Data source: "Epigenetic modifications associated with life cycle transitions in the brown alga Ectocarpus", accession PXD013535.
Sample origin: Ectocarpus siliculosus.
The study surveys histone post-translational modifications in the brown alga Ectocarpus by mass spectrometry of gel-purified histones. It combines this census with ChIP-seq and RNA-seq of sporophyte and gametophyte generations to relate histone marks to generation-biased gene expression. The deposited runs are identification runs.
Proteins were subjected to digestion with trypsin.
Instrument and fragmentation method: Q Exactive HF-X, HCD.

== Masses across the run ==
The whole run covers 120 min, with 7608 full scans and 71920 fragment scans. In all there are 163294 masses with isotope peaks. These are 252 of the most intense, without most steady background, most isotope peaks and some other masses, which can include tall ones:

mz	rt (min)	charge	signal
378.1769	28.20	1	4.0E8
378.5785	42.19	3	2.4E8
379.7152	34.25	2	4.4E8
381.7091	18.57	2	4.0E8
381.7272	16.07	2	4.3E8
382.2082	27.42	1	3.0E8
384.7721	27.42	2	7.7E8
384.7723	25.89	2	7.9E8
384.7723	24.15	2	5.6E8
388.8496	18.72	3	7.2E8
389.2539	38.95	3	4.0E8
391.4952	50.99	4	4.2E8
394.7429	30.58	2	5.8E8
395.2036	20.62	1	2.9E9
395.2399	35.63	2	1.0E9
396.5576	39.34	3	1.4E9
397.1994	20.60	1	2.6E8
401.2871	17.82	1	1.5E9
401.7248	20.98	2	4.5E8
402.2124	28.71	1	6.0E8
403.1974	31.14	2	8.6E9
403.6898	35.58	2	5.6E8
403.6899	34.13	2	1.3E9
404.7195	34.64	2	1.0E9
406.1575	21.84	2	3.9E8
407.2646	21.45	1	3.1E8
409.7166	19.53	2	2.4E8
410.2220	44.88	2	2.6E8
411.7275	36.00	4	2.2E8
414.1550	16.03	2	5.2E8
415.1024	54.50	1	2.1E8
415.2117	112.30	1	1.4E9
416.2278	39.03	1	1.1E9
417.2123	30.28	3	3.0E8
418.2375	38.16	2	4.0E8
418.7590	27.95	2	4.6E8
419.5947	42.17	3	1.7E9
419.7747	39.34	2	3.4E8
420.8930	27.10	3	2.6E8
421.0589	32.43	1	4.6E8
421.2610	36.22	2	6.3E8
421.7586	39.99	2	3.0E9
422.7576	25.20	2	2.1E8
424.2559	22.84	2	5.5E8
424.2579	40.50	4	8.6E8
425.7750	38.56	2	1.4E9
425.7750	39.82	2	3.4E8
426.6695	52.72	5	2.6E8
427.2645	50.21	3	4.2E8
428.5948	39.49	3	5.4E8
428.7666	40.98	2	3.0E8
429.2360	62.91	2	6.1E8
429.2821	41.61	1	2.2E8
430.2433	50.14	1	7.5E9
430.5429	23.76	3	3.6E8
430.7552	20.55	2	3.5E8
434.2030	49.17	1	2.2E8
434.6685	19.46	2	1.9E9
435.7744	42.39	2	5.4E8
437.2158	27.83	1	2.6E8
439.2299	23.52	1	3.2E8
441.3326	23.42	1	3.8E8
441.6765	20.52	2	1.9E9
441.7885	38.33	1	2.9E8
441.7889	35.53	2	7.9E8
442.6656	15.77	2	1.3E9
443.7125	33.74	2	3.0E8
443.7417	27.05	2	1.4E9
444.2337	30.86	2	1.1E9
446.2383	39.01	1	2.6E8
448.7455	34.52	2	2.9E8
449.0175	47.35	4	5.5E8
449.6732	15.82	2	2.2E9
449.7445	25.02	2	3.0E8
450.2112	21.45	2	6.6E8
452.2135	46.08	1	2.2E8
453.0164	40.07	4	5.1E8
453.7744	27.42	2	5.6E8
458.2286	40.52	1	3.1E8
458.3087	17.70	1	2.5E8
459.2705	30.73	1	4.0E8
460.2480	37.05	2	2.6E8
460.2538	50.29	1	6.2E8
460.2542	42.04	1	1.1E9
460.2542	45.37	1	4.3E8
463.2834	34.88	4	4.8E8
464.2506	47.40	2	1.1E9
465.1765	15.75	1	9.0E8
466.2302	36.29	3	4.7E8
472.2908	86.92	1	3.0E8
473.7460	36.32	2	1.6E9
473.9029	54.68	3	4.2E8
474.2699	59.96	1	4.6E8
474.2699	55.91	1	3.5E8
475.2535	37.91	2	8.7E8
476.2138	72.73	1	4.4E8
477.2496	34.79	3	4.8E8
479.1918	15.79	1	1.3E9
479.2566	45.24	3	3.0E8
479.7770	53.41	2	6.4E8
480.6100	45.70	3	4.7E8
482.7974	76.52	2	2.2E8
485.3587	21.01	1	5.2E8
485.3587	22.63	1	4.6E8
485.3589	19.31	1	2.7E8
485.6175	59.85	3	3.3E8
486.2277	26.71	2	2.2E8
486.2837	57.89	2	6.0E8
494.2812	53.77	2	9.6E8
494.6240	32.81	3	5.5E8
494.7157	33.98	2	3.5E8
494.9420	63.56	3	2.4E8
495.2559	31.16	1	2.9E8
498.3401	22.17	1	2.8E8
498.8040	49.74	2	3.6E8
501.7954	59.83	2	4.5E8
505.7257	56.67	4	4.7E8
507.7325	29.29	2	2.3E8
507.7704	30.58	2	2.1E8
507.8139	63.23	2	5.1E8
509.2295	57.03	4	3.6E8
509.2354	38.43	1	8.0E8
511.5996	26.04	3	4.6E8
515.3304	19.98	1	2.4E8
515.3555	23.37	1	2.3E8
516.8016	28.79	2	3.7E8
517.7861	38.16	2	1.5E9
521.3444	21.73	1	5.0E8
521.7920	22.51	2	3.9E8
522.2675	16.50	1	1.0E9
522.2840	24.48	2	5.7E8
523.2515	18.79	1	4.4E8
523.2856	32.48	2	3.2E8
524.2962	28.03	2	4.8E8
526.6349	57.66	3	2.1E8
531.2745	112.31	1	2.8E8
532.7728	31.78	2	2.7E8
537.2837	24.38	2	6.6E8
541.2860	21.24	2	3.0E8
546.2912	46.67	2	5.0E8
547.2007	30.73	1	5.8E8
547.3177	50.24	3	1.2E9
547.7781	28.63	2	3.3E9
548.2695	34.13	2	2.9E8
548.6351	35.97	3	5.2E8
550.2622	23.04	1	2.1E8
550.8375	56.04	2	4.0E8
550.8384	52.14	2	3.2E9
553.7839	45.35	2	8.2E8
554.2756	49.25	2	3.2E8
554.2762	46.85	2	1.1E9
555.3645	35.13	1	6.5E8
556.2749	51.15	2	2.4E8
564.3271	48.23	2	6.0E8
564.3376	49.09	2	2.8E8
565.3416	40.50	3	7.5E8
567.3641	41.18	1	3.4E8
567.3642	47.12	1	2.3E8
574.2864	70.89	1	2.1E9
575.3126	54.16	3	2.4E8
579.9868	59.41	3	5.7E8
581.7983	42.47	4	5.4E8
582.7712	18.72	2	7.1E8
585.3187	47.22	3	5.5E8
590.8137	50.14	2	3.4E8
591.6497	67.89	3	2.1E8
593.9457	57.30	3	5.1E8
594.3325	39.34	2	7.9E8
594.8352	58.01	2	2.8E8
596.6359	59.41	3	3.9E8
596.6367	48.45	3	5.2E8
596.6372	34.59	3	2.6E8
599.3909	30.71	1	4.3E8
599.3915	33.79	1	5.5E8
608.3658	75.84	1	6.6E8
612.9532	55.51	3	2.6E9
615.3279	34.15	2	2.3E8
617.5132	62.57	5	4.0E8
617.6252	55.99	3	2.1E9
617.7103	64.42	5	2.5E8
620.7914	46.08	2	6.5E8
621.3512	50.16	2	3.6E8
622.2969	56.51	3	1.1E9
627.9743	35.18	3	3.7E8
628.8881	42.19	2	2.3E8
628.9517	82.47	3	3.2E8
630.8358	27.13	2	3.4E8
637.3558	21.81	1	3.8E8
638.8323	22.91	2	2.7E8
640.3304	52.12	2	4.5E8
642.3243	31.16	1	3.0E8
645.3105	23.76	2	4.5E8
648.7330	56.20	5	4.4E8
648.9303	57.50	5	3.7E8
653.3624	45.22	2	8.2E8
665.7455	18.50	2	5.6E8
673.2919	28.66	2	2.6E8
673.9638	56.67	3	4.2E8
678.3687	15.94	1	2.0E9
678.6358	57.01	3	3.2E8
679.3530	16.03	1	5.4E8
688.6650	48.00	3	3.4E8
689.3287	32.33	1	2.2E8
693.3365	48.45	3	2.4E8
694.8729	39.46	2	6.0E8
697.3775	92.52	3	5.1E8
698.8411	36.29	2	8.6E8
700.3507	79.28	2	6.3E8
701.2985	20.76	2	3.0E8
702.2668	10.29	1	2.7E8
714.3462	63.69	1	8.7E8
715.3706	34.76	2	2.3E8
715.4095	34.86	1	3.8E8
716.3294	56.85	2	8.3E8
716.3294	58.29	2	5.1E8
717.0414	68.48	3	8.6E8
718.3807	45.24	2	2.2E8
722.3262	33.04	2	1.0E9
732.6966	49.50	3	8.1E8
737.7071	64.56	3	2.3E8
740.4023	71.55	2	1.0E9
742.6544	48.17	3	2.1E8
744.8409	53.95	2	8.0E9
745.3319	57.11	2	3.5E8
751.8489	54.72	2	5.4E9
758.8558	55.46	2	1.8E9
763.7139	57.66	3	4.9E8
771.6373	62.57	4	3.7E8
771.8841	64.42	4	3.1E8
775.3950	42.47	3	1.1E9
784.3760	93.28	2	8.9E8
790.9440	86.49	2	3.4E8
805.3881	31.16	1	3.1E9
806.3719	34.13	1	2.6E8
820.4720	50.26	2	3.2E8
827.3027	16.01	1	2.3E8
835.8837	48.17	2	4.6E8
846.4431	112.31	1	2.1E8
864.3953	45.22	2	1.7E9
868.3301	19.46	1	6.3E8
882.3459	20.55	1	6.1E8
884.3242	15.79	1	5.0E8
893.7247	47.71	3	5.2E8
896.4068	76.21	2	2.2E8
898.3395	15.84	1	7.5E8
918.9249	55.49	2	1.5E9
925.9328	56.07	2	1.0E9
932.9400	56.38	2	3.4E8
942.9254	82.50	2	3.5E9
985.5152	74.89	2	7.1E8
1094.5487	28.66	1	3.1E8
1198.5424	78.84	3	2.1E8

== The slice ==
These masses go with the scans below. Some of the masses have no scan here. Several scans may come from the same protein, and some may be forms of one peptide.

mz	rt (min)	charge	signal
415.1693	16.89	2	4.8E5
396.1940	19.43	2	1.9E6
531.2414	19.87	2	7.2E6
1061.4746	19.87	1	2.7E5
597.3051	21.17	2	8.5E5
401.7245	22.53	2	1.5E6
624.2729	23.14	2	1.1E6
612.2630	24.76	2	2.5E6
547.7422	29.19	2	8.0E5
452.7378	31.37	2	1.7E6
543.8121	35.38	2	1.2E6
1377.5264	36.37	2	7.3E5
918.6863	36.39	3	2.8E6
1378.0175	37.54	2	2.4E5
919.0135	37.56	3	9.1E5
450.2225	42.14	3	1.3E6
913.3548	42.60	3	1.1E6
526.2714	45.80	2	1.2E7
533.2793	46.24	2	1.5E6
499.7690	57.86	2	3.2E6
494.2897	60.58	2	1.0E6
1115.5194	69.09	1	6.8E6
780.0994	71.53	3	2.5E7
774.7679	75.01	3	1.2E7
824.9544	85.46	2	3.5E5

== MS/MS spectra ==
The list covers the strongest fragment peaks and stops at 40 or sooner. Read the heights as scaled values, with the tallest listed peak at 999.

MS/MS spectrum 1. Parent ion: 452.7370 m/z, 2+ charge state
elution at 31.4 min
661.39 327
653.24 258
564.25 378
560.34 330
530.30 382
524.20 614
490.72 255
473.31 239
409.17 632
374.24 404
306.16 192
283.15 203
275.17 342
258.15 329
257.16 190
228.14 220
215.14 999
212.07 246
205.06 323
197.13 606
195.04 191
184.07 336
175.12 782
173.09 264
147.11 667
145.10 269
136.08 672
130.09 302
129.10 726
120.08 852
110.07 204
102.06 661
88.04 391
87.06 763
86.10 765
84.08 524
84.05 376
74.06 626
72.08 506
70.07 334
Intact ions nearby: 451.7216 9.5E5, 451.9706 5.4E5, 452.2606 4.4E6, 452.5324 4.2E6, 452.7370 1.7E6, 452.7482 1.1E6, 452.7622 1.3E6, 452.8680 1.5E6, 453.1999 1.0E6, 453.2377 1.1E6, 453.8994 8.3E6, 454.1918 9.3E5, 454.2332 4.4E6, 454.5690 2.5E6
Putative peptide: M[Oxidation]GGLGANLR
Confidence: fairly high, 90%
From: RNA helicase (Esi_0104_0010, D7FGZ5)
Interpreted peaks:
86.10  imm L/I
87.06  imm N
175.12  y1+
205.06  b2+
530.30  y5+

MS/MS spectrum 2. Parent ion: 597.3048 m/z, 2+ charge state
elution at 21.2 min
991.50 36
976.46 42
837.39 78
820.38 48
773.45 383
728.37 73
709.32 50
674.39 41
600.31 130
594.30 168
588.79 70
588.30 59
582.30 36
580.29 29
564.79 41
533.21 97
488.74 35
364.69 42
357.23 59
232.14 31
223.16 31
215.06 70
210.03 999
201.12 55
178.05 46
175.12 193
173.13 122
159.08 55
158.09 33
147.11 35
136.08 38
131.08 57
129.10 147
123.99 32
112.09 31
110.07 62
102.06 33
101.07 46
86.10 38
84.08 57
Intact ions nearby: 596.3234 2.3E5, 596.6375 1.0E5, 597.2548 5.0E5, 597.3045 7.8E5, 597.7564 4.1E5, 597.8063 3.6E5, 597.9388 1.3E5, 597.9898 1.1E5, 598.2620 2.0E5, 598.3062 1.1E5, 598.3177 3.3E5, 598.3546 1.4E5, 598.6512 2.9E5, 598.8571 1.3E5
Putative peptide: SLRQDGYQAR
Confidence: high, 99%
From: RNA helicase (Esi_0104_0010, D7FGZ5)
Interpreted peaks:
86.10  imm L/I
101.07  imm Q
112.09  imm R-NH3
136.08  imm Y
158.09  y1-NH3+
173.13  a2+
175.12  y1+
201.12  b2+
357.23  b3+
488.74  y8-NH3++
582.30  b5-H2O+
588.30  p-H2O++
588.79  p-NH3++
594.30  y5+
600.31  b5+
709.32  y6+
837.39  y7+
976.46  y8-NH3+

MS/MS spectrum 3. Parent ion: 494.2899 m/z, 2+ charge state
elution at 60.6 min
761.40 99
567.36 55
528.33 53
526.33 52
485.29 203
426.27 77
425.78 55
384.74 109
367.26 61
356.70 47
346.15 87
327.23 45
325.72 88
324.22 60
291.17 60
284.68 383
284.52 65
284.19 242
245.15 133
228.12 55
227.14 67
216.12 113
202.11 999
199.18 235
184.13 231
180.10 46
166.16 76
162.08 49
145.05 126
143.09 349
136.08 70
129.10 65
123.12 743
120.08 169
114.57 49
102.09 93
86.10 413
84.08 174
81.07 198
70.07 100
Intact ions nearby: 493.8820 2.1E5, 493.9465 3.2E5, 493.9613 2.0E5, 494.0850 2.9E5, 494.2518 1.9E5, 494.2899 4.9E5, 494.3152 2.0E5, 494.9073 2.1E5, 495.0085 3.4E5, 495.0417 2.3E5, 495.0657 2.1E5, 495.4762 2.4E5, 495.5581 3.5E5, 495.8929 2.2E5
Putative peptide: LIDLLESGK
Confidence: fairly high, 90%
From: RNA helicase (Esi_0104_0010, D7FGZ5)
Interpreted peaks:
84.08  imm K-NH3
86.10  imm L/I
129.10  y1-H2O+
199.18  a2+
291.17  y3+
485.29  p-H2O++
761.40  y7+

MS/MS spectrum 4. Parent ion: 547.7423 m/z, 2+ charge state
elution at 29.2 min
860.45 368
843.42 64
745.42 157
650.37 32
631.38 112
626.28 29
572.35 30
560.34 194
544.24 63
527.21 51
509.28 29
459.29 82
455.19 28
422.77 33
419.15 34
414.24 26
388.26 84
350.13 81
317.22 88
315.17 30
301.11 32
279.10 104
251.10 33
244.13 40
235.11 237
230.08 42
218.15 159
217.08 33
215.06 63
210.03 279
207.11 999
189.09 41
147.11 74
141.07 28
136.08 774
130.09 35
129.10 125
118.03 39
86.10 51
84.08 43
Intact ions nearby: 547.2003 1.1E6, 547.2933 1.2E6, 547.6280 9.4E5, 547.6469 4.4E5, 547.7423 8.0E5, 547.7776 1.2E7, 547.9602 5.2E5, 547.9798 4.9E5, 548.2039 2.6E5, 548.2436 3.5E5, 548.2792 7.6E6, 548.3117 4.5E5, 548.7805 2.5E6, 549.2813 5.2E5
Putative peptide: SEEETSAWR
Confidence: low, 60%
Other possibilities: none of these - low, 40%
From: RNA helicase (Esi_0104_0010, D7FGZ5), if the peptide is right
Interpreted peaks:
189.09  a2+
217.08  b2+
Further peaks fit a co-eluting peptide: AYDNATAAVAK/2 at m/z 547.78, with y1+ 147.11, y2+ 218.15, b2+ 235.11, y3+ 317.22, b3+ 350.13, y4+ 388.26, y5+ 459.29, y6+ 560.34, y7+ 631.38, y8+ 745.42, y9+ 860.45

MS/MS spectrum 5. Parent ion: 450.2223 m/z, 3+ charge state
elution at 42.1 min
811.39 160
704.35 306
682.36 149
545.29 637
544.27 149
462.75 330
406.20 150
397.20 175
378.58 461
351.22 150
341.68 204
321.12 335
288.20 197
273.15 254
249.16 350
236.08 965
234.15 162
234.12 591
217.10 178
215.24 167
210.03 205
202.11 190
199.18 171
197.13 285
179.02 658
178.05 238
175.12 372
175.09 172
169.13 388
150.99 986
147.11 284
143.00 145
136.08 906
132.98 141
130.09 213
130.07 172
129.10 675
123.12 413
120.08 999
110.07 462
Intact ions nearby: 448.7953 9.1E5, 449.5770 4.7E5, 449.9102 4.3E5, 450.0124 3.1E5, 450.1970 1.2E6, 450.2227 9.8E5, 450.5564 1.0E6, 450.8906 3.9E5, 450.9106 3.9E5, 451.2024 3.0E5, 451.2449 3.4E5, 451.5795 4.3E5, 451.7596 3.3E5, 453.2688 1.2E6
Putative peptide: NFYIEHPDVSK
Confidence: high, 99%
From: RNA helicase (Esi_0104_0010, D7FGZ5)
Interpreted peaks:
110.07  imm H
120.08  imm F
129.10  y1-H2O+
130.09  y1-NH3+
136.08  imm Y
147.11  y1+
234.12  a2+
234.15  y2+
273.15  y5++
341.68  y6++
397.20  y7-H2O++
406.20  y7++
462.75  y8++
544.27  y9++
545.29  y5+
682.36  y6+
811.39  y7+

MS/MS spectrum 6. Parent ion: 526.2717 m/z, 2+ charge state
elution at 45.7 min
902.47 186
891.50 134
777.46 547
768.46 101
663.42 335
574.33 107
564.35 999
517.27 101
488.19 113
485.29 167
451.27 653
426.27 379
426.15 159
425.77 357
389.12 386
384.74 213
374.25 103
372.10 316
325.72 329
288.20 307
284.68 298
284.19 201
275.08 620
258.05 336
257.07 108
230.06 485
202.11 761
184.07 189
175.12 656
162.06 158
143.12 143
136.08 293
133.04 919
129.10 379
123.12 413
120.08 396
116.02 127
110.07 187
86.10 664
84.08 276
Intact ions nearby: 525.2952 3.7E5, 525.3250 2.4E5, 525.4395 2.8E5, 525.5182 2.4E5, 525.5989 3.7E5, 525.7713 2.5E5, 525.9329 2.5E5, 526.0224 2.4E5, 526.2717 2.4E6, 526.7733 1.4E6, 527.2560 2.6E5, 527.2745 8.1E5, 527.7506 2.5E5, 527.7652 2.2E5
Putative peptide: C[Carbamidomethyl]NNVLYLR
Confidence: high, 99%
From: Sm protein F (SmF, D7FWG1)
Interpreted peaks:
86.10  imm L/I
133.04  a1+
136.08  imm Y
175.12  y1+
257.07  b2-H2O+
258.05  b2-NH3+
275.08  b2+
288.20  y2+
372.10  b3-NH3+
389.12  b3+
451.27  y3+
488.19  b4+
517.27  p-H2O++
564.35  y4+
663.42  y5+
777.46  y6+
891.50  y7+

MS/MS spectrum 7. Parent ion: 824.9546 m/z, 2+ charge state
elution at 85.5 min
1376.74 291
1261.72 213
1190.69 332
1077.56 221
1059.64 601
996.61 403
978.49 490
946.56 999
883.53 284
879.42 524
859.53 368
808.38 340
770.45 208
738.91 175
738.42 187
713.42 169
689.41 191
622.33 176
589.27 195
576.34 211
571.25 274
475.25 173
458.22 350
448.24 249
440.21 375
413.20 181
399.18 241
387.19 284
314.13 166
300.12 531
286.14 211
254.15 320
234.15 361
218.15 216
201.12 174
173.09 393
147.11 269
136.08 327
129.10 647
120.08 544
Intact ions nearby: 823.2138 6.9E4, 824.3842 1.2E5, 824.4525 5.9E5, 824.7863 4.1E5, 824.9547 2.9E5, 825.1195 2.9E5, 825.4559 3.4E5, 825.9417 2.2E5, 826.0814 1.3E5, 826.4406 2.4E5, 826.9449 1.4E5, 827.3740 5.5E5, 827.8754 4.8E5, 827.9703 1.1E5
Putative peptide: unknown
Part of the spectrum fits: AKTAGVEIILPSDVVVADAFAADAK/3 at m/z 824.45, with y1+ 147.11, y2+ 218.15, y5+ 475.25, y8+ 808.38, y9+ 879.42, y10+ 978.49, b10+ 996.61, y11+ 1077.56

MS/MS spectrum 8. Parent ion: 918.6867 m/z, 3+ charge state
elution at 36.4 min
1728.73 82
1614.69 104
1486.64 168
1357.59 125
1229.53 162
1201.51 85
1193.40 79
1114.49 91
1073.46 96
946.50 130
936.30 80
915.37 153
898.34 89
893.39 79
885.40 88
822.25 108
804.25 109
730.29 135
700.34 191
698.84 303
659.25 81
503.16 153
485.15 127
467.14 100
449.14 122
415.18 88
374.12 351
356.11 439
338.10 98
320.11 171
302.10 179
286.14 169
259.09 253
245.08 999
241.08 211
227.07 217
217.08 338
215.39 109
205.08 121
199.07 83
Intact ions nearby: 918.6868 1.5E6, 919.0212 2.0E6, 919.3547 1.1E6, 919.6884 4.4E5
Putative peptide: GVEEDEANAKADGAEGANGM[Oxidation]DEEEDEG
Confidence: high, 99%
From: Sm protein F (SmF, D7FWG1)
Interpreted peaks:
205.08  y2+
286.14  b3+
302.10  y3-H2O+
320.11  y3+
356.11  internal EED-H2O
374.12  internal EED
415.18  b4+
449.14  internal GM[Oxidation]DE
503.16  internal EEDE
659.25  b6+
730.29  b7+
804.25  y7-H2O+
822.25  y7+
893.39  b19++
898.34  b9-NH3+
915.37  b9+
1114.49  b11+
1193.40  y11-H2O+
1229.53  b12+
1357.59  b14+
1486.64  b15+
1614.69  b17+
1728.73  b18+

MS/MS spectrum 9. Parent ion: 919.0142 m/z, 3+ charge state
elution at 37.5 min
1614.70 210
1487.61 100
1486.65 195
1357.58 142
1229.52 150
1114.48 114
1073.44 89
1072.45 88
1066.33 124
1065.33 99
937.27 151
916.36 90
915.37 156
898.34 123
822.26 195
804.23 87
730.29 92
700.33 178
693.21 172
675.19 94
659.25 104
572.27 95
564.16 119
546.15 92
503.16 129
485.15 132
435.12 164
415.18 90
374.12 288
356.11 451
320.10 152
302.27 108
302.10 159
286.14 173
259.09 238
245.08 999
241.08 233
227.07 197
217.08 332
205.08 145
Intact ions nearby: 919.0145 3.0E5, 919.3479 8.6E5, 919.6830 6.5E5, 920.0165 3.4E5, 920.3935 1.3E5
Relative to scan 8, the neutral mass is about 0.98 Da heavier. Shared peaks include that scan's b11+, b12+, b14+, b15+, b17+, y2+, y3+ and y7+.
Putative peptide: GVEEDEANAKADGAEGAN[Deamidated]GM[Oxidation]DEEEDEG
Confidence: fairly high, 90%
From: Sm protein F (SmF, D7FWG1)
Interpreted peaks:
205.08  y2+
286.14  b3+
302.10  y3-H2O+
320.10  y3+
356.11  internal EED-H2O
374.12  internal EED
415.18  b4+
503.16  internal EEDE
659.25  b6+
730.29  b7+
822.26  y7+
898.34  b9-NH3+
915.37  b9+
1114.48  b11+
1229.52  b12+
1357.58  b14+
1486.65  b15+
1614.70  b17+

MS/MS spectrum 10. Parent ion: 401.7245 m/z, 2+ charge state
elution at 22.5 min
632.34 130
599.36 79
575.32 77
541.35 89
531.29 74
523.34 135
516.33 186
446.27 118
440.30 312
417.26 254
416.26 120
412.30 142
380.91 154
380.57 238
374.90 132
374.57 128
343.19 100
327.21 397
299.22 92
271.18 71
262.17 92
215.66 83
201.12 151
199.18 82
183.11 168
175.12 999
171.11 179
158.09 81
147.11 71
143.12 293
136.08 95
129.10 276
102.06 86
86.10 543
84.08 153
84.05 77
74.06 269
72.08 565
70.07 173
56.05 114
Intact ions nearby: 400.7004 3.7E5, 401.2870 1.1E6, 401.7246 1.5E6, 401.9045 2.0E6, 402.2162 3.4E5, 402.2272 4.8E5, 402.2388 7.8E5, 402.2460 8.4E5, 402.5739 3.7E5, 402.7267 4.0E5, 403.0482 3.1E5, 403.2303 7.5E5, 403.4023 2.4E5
Putative peptide: VATDVAAR
Confidence: fairly high, 85%
Other possibilities: GIGESIAR - very low, 5%
From: RNA helicase (Esi_0104_0010, D7FGZ5)
Interpreted peaks for the first candidate:
72.08  imm V
74.06  imm T
143.12  a2+
158.09  y1-NH3+
171.11  b2+
175.12  y1+
343.19  y7-H2O++
416.26  y4+
531.29  y5+
632.34  y6+

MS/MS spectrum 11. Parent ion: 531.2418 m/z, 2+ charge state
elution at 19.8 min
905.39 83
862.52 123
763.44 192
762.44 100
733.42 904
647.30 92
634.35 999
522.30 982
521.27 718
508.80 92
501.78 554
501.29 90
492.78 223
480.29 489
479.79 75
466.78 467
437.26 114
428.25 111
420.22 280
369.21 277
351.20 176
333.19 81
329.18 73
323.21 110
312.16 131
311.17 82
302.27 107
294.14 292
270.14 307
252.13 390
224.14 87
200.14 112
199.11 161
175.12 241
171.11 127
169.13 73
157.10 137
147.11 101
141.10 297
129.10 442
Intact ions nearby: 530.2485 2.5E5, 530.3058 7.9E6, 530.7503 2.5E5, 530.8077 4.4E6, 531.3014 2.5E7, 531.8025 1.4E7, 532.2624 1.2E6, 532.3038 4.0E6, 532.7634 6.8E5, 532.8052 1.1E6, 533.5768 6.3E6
Putative peptide: GVEEDEANAK
Confidence: fairly high, 90%
From: Sm protein F (SmF, D7FWG1)
Interpreted peaks:
129.10  a2+
147.11  y1+
157.10  b2+
200.14  y2-H2O+
647.30  y6+
905.39  y8+

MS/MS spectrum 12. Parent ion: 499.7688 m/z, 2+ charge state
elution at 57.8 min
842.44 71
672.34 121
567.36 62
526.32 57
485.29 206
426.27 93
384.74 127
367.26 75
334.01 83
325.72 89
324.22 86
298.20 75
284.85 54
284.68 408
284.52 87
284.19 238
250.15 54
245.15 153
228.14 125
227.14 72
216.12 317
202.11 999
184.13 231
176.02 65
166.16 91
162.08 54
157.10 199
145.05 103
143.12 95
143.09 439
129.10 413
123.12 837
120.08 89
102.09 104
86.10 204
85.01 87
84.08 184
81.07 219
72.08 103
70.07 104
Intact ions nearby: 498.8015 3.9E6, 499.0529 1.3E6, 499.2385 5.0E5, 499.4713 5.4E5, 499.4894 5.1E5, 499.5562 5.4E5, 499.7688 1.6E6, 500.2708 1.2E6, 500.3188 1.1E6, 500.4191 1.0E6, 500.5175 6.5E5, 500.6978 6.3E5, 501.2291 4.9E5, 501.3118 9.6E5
Putative peptide: GVAVSFFGSK
Confidence: fairly high, 90%
From: RNA helicase (Esi_0104_0010, D7FGZ5)
Interpreted peaks:
72.08  imm V
84.08  imm K-NH3
120.08  imm F
129.10  a2+
157.10  b2+
228.14  b3+
672.34  y6+
842.44  y8+

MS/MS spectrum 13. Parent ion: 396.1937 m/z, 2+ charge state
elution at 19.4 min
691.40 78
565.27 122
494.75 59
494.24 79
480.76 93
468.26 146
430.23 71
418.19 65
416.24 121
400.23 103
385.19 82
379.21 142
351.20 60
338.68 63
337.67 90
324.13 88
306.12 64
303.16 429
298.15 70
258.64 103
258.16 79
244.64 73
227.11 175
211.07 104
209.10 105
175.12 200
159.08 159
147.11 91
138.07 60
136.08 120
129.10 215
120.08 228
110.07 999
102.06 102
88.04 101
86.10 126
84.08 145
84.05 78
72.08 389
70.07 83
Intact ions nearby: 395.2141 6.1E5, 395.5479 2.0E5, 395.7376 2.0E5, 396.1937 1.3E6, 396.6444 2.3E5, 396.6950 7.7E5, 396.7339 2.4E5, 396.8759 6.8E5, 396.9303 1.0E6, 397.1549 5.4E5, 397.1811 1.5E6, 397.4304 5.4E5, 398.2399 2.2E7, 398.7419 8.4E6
Putative peptide: DAHGLAHA
Confidence: high, 99%
From: Uncharacterized protein (Esi_0020_0175, D8LI05)
Interpreted peaks:
86.10  imm L/I
88.04  a1+
110.07  imm H
159.08  a2+
209.10  y2-H2O+
227.11  y2+
298.15  y3+
303.16  y6++
306.12  b3-H2O+
324.13  b3+
338.68  y7++
379.21  internal AHGL
468.26  y5+
494.24  b5+
565.27  b6+

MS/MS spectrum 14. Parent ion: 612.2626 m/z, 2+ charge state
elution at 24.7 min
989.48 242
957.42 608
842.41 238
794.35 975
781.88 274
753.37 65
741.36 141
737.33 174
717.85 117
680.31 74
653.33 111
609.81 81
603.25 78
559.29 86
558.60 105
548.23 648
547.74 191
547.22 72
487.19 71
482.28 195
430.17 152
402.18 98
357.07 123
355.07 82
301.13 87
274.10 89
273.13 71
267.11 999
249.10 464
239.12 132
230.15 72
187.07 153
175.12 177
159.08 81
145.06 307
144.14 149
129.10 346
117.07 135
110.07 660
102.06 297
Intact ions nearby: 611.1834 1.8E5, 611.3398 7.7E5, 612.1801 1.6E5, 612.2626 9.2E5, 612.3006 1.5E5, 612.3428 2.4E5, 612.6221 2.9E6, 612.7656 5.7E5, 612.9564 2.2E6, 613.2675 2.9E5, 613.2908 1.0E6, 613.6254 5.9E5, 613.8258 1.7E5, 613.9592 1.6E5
Putative peptide: [Acetyl]-SHYGGGGGGYGGR
Confidence: high, 99%
From: RNA helicase (Esi_0104_0010, D7FGZ5)
Interpreted peaks:
102.06  a1+
110.07  imm H
175.12  y1+
239.12  a2+
249.10  b2-H2O+
267.11  b2+
273.13  internal HY-CO
301.13  internal HY
402.18  a3+
430.17  b3+
487.19  b4+
547.74  y12++
680.31  y8+
737.33  y9+
794.35  y10+
957.42  y11+
Further peaks fit a co-eluting peptide: SGEGAESTKFTSGDHVAR/3 at m/z 612.62, with b2+ 145.06, b3+ 274.10, y4+ 482.28, y7+ 741.36, y8+ 842.41, y9+ 989.48

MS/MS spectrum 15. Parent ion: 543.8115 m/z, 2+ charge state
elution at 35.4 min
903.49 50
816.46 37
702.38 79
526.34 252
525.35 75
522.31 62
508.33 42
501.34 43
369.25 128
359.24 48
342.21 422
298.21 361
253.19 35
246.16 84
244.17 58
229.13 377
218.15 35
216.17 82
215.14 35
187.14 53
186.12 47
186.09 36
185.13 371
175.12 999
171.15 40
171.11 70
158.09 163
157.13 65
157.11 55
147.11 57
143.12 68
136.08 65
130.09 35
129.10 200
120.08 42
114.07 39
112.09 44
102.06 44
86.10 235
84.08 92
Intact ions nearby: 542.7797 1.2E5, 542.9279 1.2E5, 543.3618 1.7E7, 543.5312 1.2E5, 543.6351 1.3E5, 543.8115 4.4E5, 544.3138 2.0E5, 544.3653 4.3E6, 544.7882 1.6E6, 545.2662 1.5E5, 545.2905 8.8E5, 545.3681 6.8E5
Putative peptide: not identified

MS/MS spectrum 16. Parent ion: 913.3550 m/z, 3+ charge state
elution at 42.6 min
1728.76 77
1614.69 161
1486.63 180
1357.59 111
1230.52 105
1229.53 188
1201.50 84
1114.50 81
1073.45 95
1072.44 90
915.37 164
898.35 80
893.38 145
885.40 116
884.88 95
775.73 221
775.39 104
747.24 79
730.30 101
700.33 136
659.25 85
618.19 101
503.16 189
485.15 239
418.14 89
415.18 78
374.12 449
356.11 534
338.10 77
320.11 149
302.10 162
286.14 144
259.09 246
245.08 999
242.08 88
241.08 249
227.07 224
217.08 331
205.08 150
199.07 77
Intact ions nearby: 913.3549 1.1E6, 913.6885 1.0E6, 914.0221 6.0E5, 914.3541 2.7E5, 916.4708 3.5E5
Compared with scan 8, the neutral mass is about 16.00 Da lighter. The peaks in common include scan 8's b12+, b14+, b15+, b17+, b18+, b19++, y2+ and y3+.
Putative peptide: GVEEDEANAKADGAEGANGMDEEEDEG
Confidence: high, 99%
From: Sm protein F (SmF, D7FWG1)
Interpreted peaks:
205.08  y2+
286.14  b3+
302.10  y3-H2O+
320.11  y3+
356.11  internal EED-H2O
374.12  internal EED
415.18  b4+
418.14  internal NGMD
503.16  internal EEDE
659.25  b6+
730.30  b7+
884.88  b19-NH3++
893.38  b19++
898.35  b9-NH3+
915.37  b9+
1072.44  b22-NH3++
1114.50  b11+
1229.53  b12+
1357.59  b14+
1486.63  b15+
1614.69  b17+
1728.76  b18+

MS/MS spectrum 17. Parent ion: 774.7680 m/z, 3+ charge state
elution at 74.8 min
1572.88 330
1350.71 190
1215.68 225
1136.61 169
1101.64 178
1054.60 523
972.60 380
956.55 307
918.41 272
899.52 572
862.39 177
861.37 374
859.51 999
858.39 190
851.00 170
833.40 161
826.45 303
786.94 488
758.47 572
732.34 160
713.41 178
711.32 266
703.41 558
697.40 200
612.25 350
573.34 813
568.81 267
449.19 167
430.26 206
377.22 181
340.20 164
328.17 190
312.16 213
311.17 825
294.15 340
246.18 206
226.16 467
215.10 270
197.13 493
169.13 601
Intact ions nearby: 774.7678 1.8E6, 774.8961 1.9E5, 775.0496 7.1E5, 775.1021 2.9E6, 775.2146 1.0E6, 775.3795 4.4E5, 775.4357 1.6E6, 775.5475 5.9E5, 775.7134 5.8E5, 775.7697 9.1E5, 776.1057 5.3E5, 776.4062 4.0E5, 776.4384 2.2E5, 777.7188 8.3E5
Putative peptide: [Acetyl]-ATPVNPKPFLNELTGKPVMVK
Confidence: high, 99%
From: Sm protein F (SmF, D7FWG1)
Interpreted peaks:
169.13  internal PV-CO
197.13  internal PV
215.10  b2+
226.16  internal PK
246.18  y2+
294.15  b3-H2O+
311.17  internal PVN
312.16  b3+
328.17  internal PVM
340.20  internal NPK
377.22  y3+
430.26  y8++
573.34  y5+
697.40  internal PKPFLN
703.41  y19+++
758.47  y7+
786.94  y14++
851.00  y15++
859.51  y8+
899.52  y16++
956.55  y17++
972.60  y9+
1054.60  y19++
1101.64  y10+
1215.68  y11+
1350.71  b12+
1572.88  y14+

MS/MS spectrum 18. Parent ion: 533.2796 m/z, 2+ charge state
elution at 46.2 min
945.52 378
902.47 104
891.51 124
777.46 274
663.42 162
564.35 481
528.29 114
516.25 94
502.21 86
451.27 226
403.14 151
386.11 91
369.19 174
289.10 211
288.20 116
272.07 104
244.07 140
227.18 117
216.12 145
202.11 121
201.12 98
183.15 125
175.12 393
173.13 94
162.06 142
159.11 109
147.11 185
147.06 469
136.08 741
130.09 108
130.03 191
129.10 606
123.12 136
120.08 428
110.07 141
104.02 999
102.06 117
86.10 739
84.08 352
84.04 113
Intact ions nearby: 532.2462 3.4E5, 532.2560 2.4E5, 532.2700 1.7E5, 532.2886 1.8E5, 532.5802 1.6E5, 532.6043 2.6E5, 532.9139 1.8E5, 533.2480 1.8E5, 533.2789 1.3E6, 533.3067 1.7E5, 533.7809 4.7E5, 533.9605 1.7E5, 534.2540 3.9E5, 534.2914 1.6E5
Relative to scan 6, the neutral mass is about 14.02 Da heavier. Recurring here: that scan's y1+, y2+, y3+, y4+, y5+, y6+ and y7+. Shifted by that mass: scan 6's b2+ to 289.10, b3+ to 403.14, b4+ to 502.21.
Putative peptide: C[Propionamide]NNVLYLR
Confidence: fairly high, 90%
From: Sm protein F (SmF, D7FWG1)
Interpreted peaks:
86.10  imm L/I
136.08  imm Y
147.06  a1+
175.12  y1+
272.07  b2-NH3+
288.20  y2+
289.10  b2+
386.11  b3-NH3+
403.14  b3+
451.27  y3+
502.21  b4+
564.35  y4+
663.42  y5+
777.46  y6+
891.51  y7+

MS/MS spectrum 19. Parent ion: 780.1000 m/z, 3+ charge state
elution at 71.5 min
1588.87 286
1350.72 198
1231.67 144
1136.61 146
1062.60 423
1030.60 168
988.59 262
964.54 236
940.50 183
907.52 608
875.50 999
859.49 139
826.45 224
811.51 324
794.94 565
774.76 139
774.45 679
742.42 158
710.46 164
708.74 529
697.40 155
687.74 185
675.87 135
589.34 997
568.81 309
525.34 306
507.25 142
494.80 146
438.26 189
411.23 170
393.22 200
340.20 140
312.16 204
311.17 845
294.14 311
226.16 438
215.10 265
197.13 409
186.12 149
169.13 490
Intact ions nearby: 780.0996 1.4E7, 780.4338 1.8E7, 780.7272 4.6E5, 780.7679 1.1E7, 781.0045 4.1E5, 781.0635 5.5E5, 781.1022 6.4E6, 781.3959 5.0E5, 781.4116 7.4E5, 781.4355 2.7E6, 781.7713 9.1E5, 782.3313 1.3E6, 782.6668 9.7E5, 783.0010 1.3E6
Relative to scan 17, the neutral mass is about 16.00 Da heavier. Recurring here: scan 17's b2+, b3+ and b12+. Shifted by that mass, divided by the ion's charge: that scan's y3+ to 393.22, y5+ to 589.34, y7+ to 774.45, y8+ to 875.50, y8++ to 438.26.
Putative peptide: [Acetyl]-ATPVNPKPFLNELTGKPVM[Oxidation]VK
Confidence: high, 99%
From: Sm protein F (SmF, D7FWG1)
Interpreted peaks:
169.13  internal PV-CO
186.12  internal GK
197.13  internal PV
215.10  b2+
226.16  internal PK
294.14  b3-H2O+
311.17  internal PVN
312.16  b3+
340.20  internal NPK
393.22  y3+
411.23  b4+
438.26  y8++
494.80  y9++
507.25  b5-H2O+
525.34  y5-CH4SO+
589.34  y5+
675.87  b12++
697.40  internal PKPFLN
708.74  y19+++
710.46  y7-CH4SO+
742.42  y20+++
774.45  y7+
794.94  y14++
811.51  y8-CH4SO+
875.50  y8+
907.52  y16++
964.54  y17++
988.59  y9+
1030.60  y19-CH4SO++
1062.60  y19++
1231.67  y11+
1350.72  b12+
1588.87  y14+

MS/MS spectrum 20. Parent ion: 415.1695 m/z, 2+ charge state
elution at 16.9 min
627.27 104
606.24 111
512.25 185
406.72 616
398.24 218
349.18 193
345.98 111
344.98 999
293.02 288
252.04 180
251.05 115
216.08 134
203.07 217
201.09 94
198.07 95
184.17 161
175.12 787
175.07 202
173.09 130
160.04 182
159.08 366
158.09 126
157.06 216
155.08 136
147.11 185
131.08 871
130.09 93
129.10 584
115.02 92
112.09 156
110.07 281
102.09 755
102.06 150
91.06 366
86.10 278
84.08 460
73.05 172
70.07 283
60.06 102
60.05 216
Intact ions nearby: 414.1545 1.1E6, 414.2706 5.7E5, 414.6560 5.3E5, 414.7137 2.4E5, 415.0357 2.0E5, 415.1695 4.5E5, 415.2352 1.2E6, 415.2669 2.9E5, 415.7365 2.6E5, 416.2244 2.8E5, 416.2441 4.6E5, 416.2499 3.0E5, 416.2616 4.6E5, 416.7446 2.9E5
Putative peptide: SDDYSSR
Confidence: high, 98%
From: RNA helicase (Esi_0104_0010, D7FGZ5)
Interpreted peaks:
60.05  a1+
112.09  imm R-NH3
158.09  y1-NH3+
175.07  a2+
175.12  y1+
203.07  b2+
349.18  y3+
512.25  y4+
627.27  y5+

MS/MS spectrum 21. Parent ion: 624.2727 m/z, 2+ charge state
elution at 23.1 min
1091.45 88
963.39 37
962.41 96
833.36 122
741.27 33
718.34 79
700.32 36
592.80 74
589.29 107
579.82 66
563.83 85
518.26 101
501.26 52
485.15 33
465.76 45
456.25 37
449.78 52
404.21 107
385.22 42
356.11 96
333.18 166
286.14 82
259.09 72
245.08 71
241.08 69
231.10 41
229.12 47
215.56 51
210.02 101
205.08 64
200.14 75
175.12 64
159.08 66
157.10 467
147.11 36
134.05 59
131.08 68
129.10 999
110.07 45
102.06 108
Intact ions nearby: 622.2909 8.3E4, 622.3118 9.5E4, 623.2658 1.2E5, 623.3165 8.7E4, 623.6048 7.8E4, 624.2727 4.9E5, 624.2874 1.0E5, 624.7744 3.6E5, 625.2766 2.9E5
Compared with scan 11, this peptide measures about 186.06 Da heavier. Shared peaks include scan 11's b2+. Shifted by that mass: that scan's y1+ to 333.18 (y3+ here), y6+ to 833.36 (y8+ here), y8+ to 1091.45 (y10+ here).
Putative peptide: GVEEDEANAKAD
Confidence: high, 99%
From: Sm protein F (SmF, D7FWG1)
Interpreted peaks:
102.06  imm E
129.10  a2+
134.05  y1+
157.10  b2+
200.14  internal AK
205.08  y2+
229.12  internal VE
231.10  internal EE-CO
241.08  internal EE-H2O
245.08  internal ED
259.09  internal EE
286.14  b3+
333.18  y3+
385.22  internal ANAK
404.21  y4+
518.26  y5+
589.29  y6+
700.32  y7-H2O+
718.34  y7+
833.36  y8+
962.41  y9+
1091.45  y10+

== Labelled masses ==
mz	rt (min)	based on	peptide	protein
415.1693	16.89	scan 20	SDDYSSR	RNA helicase (D7FGZ5)
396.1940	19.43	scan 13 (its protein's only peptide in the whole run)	DAHGLAHA	Uncharacterized protein (D8LI05) (rests on one peptide)
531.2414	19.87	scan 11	GVEEDEANAK	SmF
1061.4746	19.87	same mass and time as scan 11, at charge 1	GVEEDEANAK	SmF
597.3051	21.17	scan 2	SLRQDGYQAR	RNA helicase (D7FGZ5)
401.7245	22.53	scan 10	VATDVAAR	RNA helicase (D7FGZ5)
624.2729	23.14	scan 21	GVEEDEANAKAD	SmF
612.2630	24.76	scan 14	[Acetyl]-SHYGGGGGGYGGR	RNA helicase (D7FGZ5)
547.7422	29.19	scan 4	SEEETSAWR (uncertain)	RNA helicase (D7FGZ5), if the peptide is right
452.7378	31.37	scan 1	M[Oxidation]GGLGANLR	RNA helicase (D7FGZ5)
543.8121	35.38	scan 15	unknown	-
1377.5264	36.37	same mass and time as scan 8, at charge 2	GVEEDEANAKADGAEGANGM[Oxidation]DEEEDEG	SmF
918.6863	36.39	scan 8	GVEEDEANAKADGAEGANGM[Oxidation]DEEEDEG	SmF
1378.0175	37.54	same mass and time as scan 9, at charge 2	GVEEDEANAKADGAEGAN[Deamidated]GM[Oxidation]DEEEDEG	SmF
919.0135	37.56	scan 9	GVEEDEANAKADGAEGAN[Deamidated]GM[Oxidation]DEEEDEG	SmF
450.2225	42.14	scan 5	NFYIEHPDVSK	RNA helicase (D7FGZ5)
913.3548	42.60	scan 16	GVEEDEANAKADGAEGANGMDEEEDEG	SmF
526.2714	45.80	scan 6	C[Carbamidomethyl]NNVLYLR	SmF
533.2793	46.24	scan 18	C[Propionamide]NNVLYLR	SmF
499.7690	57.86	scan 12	GVAVSFFGSK	RNA helicase (D7FGZ5)
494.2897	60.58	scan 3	LIDLLESGK	RNA helicase (D7FGZ5)
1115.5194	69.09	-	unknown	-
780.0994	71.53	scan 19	[Acetyl]-ATPVNPKPFLNELTGKPVM[Oxidation]VK	SmF
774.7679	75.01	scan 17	[Acetyl]-ATPVNPKPFLNELTGKPVMVK	SmF
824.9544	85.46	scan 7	unknown	-

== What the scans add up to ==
- Scans 1, 2, 3, 5, 10, 12, 14 and 20: 8 peptides of RNA helicase (Esi_0104_0010, D7FGZ5). These scans cover residues 2-21, 66-74, 89-99, 260-268, 390-399, 426-433 and 469-478 of its 519 residues. Scan 4 may belong here too.
- Scans 6, 8, 9, 11, 16, 17, 18, 19 and 21: 5 peptides of Sm protein F (SmF, D7FWG1). These scans cover residues 2-22 and 67-101 of its 101 residues.